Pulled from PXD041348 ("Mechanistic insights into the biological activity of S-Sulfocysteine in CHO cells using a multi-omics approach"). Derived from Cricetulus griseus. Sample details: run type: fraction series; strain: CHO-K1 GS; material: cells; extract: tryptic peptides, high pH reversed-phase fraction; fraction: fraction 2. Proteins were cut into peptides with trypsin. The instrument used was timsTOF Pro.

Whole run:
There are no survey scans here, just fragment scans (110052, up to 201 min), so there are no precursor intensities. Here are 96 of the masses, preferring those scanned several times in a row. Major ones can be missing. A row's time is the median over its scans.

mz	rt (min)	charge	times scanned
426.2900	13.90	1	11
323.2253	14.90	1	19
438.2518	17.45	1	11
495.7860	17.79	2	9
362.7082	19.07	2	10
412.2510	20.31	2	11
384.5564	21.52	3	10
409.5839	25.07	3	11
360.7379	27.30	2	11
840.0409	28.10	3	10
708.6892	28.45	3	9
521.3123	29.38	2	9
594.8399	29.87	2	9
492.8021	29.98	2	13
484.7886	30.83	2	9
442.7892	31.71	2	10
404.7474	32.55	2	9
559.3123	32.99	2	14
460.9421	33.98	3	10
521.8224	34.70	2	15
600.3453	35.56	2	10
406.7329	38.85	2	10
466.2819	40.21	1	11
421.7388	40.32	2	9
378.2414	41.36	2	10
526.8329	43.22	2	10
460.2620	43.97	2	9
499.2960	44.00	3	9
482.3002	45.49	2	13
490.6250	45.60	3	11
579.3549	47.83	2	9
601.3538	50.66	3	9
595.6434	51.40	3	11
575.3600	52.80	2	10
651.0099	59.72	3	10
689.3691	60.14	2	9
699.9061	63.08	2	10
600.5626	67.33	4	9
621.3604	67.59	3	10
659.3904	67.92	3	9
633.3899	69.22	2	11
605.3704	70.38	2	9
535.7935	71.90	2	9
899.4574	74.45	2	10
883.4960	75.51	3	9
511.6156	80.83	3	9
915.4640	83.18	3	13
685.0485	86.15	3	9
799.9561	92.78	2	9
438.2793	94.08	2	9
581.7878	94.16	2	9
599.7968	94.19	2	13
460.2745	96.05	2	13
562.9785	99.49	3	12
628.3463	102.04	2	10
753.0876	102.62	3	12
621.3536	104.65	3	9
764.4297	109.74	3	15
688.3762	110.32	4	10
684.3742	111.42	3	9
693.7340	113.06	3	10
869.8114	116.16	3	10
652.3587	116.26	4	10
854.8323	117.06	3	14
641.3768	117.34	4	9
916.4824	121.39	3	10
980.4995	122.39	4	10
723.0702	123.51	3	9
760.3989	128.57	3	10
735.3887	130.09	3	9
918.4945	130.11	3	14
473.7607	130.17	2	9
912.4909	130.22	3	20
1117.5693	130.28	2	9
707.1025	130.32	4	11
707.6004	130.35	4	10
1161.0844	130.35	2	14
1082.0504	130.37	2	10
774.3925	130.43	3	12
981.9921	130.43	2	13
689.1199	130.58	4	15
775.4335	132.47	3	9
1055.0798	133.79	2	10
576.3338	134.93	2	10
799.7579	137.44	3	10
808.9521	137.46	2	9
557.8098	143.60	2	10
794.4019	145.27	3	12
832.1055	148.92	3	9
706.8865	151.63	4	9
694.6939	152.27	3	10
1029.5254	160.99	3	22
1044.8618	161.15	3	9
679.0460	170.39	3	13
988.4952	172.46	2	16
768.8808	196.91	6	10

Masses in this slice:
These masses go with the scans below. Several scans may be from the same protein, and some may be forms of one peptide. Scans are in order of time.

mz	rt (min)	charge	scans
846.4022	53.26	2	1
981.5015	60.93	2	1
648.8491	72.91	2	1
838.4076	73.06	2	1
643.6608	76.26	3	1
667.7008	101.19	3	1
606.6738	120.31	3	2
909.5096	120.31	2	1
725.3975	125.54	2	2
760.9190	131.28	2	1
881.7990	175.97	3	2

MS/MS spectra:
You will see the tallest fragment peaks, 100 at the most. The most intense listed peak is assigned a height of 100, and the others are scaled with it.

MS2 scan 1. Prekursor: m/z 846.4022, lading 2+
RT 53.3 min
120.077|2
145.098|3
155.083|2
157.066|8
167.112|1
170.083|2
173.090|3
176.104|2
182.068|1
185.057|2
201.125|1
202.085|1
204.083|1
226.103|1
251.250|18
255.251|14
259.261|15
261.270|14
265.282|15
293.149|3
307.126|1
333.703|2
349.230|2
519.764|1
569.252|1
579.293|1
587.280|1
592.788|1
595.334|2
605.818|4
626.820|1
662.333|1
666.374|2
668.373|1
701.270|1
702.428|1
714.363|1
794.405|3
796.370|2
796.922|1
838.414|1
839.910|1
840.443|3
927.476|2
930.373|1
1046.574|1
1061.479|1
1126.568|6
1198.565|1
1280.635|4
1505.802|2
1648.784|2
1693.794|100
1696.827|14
Peak labels:
m/z 307.126: y3
m/z 666.374: b3
m/z 840.443: b5
m/z 927.476: b6
m/z 1126.568: b8
m/z 202.085: y2-H2O
m/z 1280.635: b10-H2O
Best candidate: [TMTpro]-TLM[Oxidation]SSSQATASSSN
How sure: 70%

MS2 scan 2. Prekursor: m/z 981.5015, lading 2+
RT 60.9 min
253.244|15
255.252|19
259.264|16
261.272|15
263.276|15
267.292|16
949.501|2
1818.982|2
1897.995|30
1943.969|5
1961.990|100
Peak labels:
m/z 949.501: p-CH4SO^2+
m/z 1961.990: p
Best candidate: [TMTpro]-EM[Oxidation]DQTMAANAQK[TMTpro]
How sure: 35%
Competing matches: [TMTpro]-EMDQTM[Oxidation]AANAQK[TMTpro], probability 20%

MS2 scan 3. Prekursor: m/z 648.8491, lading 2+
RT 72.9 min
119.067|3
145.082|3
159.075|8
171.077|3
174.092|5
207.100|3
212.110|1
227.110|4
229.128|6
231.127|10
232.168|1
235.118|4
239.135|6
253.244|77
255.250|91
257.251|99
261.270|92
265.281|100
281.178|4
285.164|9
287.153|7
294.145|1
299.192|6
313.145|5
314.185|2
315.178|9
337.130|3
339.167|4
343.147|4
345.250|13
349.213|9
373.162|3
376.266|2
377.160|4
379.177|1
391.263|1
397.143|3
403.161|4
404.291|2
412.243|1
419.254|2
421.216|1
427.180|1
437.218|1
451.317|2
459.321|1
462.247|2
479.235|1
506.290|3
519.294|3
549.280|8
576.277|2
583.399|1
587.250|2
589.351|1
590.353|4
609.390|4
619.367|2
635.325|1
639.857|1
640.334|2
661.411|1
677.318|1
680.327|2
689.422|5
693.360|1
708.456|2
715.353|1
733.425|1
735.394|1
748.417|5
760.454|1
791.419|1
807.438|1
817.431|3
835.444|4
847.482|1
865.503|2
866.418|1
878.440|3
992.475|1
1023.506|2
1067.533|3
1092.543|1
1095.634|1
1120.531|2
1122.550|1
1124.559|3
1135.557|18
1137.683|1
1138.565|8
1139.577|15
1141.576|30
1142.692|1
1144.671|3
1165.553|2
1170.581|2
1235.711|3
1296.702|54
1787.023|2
Peak labels:
m/z 462.247: y4
m/z 549.280: y5
m/z 791.419: y7
m/z 878.440: y8
m/z 419.254: b1
m/z 506.290: b2
m/z 619.367: b3
m/z 748.417: b4
m/z 835.444: b5
m/z 1023.506: b7
m/z 314.185: y3-NH3
m/z 817.431: b5-H2O
m/z 391.263: a1
m/z 640.334: p-NH3^2+
Best candidate: [TMTpro]-NSLESMGVR
How sure: 90%

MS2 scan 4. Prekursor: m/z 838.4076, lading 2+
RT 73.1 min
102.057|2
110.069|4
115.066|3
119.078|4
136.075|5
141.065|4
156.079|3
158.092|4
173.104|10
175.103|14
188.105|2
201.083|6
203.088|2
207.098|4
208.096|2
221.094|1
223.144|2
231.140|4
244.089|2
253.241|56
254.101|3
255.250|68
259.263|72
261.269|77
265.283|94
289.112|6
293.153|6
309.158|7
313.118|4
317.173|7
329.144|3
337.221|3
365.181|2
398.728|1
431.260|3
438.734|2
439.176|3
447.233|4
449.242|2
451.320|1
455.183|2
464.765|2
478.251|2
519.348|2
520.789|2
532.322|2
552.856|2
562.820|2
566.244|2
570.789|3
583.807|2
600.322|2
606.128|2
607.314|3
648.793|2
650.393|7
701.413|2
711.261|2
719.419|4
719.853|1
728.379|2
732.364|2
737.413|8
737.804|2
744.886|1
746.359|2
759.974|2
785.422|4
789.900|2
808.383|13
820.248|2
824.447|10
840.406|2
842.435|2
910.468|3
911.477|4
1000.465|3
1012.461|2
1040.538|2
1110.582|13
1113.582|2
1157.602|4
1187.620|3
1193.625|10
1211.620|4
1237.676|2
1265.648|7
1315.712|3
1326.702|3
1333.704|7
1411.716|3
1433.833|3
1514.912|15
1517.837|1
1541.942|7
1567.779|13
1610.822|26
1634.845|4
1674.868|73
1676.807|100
Peak labels:
m/z 566.244: y6
m/z 519.348: b2
m/z 650.393: b3
m/z 737.413: b4
m/z 824.447: b5
m/z 911.477: b6
m/z 1110.582: b8
m/z 1211.620: b9
m/z 289.112: y3-H2O
m/z 719.419: b4-H2O
m/z 1193.625: b9-H2O
m/z 1265.648: b10-NH3
Best candidate: [TMTpro]-TLMSSSQATASSSN
How sure: 65%

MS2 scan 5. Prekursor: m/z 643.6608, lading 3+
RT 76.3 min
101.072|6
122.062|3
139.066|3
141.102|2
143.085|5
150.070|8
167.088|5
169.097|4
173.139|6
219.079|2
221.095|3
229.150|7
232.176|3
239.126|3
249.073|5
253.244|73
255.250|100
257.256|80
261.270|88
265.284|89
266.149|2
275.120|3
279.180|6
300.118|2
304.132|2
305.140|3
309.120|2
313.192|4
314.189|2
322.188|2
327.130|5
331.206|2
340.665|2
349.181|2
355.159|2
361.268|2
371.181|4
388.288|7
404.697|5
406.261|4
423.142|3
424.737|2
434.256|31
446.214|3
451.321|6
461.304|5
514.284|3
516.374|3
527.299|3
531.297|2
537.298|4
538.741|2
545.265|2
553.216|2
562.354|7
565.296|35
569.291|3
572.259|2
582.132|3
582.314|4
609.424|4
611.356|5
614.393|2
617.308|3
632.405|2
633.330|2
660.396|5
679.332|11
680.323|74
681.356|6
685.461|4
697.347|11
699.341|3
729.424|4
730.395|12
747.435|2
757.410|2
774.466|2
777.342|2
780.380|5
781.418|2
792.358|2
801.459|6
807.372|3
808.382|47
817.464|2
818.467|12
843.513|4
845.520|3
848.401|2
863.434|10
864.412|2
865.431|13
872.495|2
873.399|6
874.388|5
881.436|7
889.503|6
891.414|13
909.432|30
Peak labels:
m/z 451.321: y1
m/z 747.435: y4
m/z 818.467: y5
m/z 889.503: y6
m/z 434.256: b1
m/z 565.296: b2
m/z 680.323: b3
m/z 808.382: b4
m/z 909.432: b5
m/z 562.354: y2-NH3
m/z 632.405: y3-H2O
m/z 729.424: y4-H2O
m/z 891.414: b5-H2O
m/z 406.261: a1
m/z 537.298: a2
m/z 881.436: a5
m/z 304.132: int. TMA
m/z 101.072: Imm-Q
Best candidate: [TMTpro]-EMDQTMAAN[Ammonia-loss]AQK[TMTpro]
How sure: 65%
Competing matches: [TMTpro]-EMDQTMAANAQ[Ammonia-loss]K[TMTpro], probability 10%

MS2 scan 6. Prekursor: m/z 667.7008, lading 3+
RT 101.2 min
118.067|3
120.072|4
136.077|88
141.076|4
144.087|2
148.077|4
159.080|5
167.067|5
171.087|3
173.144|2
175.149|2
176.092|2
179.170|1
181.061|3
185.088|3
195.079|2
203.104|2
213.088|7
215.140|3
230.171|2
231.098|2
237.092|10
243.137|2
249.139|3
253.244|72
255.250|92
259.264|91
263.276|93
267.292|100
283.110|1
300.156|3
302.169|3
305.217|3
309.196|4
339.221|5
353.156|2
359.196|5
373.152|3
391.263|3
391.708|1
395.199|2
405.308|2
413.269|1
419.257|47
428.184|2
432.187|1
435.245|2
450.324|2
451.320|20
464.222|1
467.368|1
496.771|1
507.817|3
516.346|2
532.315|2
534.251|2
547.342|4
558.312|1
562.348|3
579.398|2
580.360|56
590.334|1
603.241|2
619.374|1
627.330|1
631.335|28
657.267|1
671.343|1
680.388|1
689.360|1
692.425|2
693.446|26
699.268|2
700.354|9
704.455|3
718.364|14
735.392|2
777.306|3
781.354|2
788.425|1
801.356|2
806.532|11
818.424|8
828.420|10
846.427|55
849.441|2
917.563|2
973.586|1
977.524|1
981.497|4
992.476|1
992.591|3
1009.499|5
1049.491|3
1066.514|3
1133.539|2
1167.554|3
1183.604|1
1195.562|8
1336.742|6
Peak labels:
m/z 451.320: y1
m/z 580.360: y2
m/z 693.446: y3
m/z 806.532: y4
m/z 992.591: y6
m/z 419.257: b1
m/z 631.335: b3
m/z 718.364: b4
m/z 846.427: b5
m/z 1009.499: b6
m/z 1066.514: b7
m/z 1195.562: b8
m/z 562.348: y2-H2O
m/z 917.563: y5-H2O
m/z 700.354: b4-H2O
m/z 828.420: b5-H2O
m/z 992.476: b6-NH3
m/z 1049.491: b7-NH3
m/z 391.263: a1
m/z 981.497: a6
m/z 1167.554: a8
m/z 300.156: int. GEL
m/z 136.077: Imm-Y
Best candidate: [TMTpro]-NPDSQYGELIEK[TMTpro]
How sure: 99%

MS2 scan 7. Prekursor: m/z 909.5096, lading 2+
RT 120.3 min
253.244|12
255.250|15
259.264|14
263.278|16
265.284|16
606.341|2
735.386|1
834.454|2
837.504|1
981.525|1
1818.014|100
Peak labels:
m/z 837.504: y5
m/z 606.341: b3
m/z 735.386: b4
m/z 834.454: b5
m/z 981.525: b6
m/z 1818.014: p
Best candidate: [TMTpro]-SVDEVFGEVTK[TMTpro]
How sure: 90%

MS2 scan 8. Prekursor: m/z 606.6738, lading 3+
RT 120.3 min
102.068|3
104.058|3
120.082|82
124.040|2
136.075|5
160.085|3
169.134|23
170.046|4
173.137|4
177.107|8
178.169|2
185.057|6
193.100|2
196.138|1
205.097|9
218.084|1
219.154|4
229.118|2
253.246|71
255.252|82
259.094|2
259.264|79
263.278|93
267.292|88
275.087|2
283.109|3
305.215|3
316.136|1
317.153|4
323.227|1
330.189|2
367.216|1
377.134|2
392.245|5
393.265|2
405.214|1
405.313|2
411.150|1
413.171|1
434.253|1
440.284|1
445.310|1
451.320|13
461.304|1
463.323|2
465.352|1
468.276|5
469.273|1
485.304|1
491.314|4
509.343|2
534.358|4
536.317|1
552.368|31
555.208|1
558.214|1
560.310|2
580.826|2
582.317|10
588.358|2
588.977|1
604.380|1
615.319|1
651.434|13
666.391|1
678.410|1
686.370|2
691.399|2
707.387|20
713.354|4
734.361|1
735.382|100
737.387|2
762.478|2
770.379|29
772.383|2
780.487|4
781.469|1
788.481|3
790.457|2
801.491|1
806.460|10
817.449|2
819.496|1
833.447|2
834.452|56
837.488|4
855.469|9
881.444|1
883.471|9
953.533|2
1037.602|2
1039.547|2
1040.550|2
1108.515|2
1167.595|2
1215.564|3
Same neutral mass as scan 7, at another charge and at about the same time. Shared peaks include scan 7's b4, b5 and y5.
Peak labels:
m/z 451.320: y1
m/z 552.368: y2
m/z 651.434: y3
m/z 780.487: y4
m/z 837.488: y5
m/z 392.245: b1
m/z 491.314: b2
m/z 735.382: b4
m/z 834.452: b5
m/z 1167.595: b8
m/z 534.358: y2-H2O
m/z 819.496: y5-H2O
m/z 463.323: a2
m/z 707.387: a4
m/z 806.460: a5
m/z 120.082: Imm-F
m/z 305.215: whole tag
Best candidate: [TMTpro]-SVDEVFGEVTK[TMTpro]
How sure: 99%

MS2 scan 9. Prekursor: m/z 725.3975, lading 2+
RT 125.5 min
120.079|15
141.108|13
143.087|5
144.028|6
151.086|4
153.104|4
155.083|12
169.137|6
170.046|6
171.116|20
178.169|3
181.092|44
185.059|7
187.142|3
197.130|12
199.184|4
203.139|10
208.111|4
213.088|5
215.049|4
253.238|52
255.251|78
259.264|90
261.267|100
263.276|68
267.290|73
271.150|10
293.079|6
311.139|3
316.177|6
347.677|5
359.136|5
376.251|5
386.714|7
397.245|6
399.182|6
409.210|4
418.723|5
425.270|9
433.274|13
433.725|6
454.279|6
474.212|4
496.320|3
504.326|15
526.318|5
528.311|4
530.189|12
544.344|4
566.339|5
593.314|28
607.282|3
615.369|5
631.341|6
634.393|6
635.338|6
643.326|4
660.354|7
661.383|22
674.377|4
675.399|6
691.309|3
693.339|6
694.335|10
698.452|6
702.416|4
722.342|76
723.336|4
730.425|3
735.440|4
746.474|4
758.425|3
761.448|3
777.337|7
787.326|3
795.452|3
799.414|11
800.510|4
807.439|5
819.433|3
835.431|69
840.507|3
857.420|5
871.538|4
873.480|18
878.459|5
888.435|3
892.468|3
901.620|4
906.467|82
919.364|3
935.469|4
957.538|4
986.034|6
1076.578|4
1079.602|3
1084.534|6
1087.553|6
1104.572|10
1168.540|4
Peak labels:
m/z 544.344: y5
m/z 615.369: y6
m/z 433.274: b1
m/z 593.314: b2
m/z 722.342: b3
m/z 835.431: b4
m/z 906.467: b5
m/z 1104.572: b7
m/z 526.318: y5-H2O
m/z 1087.553: b7-NH3
m/z 807.439: a4
m/z 1076.578: a7
Best candidate: [TMTpro]-QC[Carbamidomethyl]ELAPTLLT
How sure: 95%

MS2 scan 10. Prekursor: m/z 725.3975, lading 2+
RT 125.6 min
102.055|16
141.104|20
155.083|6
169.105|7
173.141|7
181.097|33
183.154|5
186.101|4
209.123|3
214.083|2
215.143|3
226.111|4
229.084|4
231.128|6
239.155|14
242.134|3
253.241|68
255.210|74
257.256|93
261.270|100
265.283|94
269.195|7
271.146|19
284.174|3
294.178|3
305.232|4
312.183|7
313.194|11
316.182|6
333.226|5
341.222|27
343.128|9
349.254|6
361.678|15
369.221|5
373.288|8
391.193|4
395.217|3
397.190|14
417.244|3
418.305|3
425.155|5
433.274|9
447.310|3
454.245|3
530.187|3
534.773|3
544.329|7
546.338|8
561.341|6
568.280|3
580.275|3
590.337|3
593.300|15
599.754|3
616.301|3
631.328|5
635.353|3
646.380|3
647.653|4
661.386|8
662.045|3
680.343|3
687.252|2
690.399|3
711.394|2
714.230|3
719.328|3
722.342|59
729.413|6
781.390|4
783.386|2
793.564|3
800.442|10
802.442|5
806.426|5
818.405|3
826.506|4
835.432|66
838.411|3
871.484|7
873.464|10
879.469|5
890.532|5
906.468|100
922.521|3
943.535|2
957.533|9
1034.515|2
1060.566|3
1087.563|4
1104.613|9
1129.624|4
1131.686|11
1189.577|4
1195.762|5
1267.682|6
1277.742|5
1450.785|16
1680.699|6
Same precursor as scan 9 and at about the same time. Shared peaks include scan 9's b1, b2, b3, b4 and b5.
Peak labels:
m/z 544.329: y5
m/z 433.274: b1
m/z 593.300: b2
m/z 722.342: b3
m/z 835.432: b4
m/z 906.468: b5
m/z 102.055: y1-H2O
m/z 215.143: y2-H2O
m/z 818.405: b4-NH3
m/z 1087.563: b7-NH3
Best candidate: [TMTpro]-QC[Carbamidomethyl]ELAPTLLT
How sure: 90%

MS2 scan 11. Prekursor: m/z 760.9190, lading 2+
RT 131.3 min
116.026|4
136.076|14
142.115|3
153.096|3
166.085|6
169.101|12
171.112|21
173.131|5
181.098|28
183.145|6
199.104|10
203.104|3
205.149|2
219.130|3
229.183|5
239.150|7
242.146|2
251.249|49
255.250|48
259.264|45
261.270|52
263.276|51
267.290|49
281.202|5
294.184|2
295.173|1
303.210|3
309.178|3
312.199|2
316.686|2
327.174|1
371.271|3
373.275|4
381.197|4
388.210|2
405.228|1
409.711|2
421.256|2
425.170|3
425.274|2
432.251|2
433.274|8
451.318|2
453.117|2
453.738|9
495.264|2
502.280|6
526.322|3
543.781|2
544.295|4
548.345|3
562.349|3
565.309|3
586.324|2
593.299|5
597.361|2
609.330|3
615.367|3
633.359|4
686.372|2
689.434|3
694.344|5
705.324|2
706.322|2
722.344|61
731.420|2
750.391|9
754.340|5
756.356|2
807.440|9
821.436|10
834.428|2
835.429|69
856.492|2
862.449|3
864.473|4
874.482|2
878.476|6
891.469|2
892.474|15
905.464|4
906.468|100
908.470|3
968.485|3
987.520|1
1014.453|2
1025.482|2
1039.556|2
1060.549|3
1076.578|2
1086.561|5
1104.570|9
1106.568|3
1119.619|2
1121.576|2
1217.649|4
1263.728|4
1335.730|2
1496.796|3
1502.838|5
Against scan 9, this peptide measures about 71.04 Da heavier. The peaks in common include scan 9's b1, b3, b4, b5 and b7.
Peak labels:
m/z 615.367: y6
m/z 433.274: b1
m/z 593.299: b2
m/z 722.344: b3
m/z 835.429: b4
m/z 906.468: b5
m/z 1104.570: b7
m/z 1217.649: b8
m/z 597.361: y6-H2O
m/z 705.324: b3-NH3
m/z 1086.561: b7-H2O
m/z 565.309: a2
m/z 694.344: a3
m/z 878.476: a5
m/z 1076.578: a7
m/z 425.274: int. PTLL
m/z 526.322: int. PTLLT
Best candidate: [TMTpro]-QC[Carbamidomethyl]ELAPTLLTA
How sure: 99%

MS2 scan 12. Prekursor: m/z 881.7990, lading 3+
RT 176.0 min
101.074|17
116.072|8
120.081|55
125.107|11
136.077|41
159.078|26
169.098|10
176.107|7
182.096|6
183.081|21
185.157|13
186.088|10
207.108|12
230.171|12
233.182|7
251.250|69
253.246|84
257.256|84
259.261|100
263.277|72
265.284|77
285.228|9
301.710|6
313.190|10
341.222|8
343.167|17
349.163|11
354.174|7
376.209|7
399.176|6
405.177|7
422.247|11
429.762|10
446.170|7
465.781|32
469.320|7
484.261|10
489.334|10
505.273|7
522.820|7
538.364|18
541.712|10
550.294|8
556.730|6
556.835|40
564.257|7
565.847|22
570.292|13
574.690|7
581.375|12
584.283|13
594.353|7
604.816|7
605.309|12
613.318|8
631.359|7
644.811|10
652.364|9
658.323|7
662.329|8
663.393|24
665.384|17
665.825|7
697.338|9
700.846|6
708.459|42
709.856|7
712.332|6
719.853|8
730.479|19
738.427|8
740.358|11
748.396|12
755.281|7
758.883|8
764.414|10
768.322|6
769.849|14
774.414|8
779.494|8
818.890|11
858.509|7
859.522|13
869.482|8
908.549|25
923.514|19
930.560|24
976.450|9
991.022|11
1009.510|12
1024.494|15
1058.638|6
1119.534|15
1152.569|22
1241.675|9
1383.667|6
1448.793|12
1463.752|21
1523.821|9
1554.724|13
Peak labels:
m/z 774.414: y7
m/z 1024.494: y9
m/z 1152.569: y11
m/z 489.334: b2
m/z 730.479: b4
m/z 859.522: b5
m/z 930.560: b6
m/z 136.077: Imm-Y
Best candidate: [TMTpro]-LAIQEALSMMVGAYSTLEGAQR
How sure: 90%

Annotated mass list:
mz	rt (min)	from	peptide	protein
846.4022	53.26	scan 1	[TMTpro]-TLM[Oxidation]SSSQATASSSN (uncertain)	Ecpas, if the peptide is right
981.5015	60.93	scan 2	[TMTpro]-EM[Oxidation]DQTMAANAQK[TMTpro] (only a guess)	Cmpk1, if the peptide is right
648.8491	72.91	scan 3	[TMTpro]-NSLESMGVR	Ecpas
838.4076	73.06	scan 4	[TMTpro]-TLMSSSQATASSSN (uncertain)	Ecpas, if the peptide is right
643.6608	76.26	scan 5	[TMTpro]-EMDQTMAAN[Ammonia-loss]AQK[TMTpro] (uncertain)	Cmpk1, if the peptide is right
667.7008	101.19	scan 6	[TMTpro]-NPDSQYGELIEK[TMTpro]	Cmpk1
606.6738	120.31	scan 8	[TMTpro]-SVDEVFGEVTK[TMTpro]	Cmpk1
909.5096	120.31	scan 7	[TMTpro]-SVDEVFGEVTK[TMTpro]	Cmpk1
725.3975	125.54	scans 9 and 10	[TMTpro]-QC[Carbamidomethyl]ELAPTLLT	Ecpas
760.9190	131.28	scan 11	[TMTpro]-QC[Carbamidomethyl]ELAPTLLTA	Ecpas
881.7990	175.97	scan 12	[TMTpro]-LAIQEALSMMVGAYSTLEGAQR	Ecpas

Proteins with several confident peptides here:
- Scans 3, 9, 10, 11 and 12: 4 peptides of Proteasome adapter and scaffold protein ECM29 (Ecpas, A0A9J7JAL6). These scans cover residues 115-125, 457-478 and 1665-1673 of its 1845 residues. Scans 1 and 4 may belong here too.
- Scans 6, 7 and 8: 2 peptides of UMP-CMP kinase (Cmpk1, A0A9J7FEN5). These scans cover residues 102-113 and 238-248 of its 254 residues. Scans 2 and 5 may belong here too.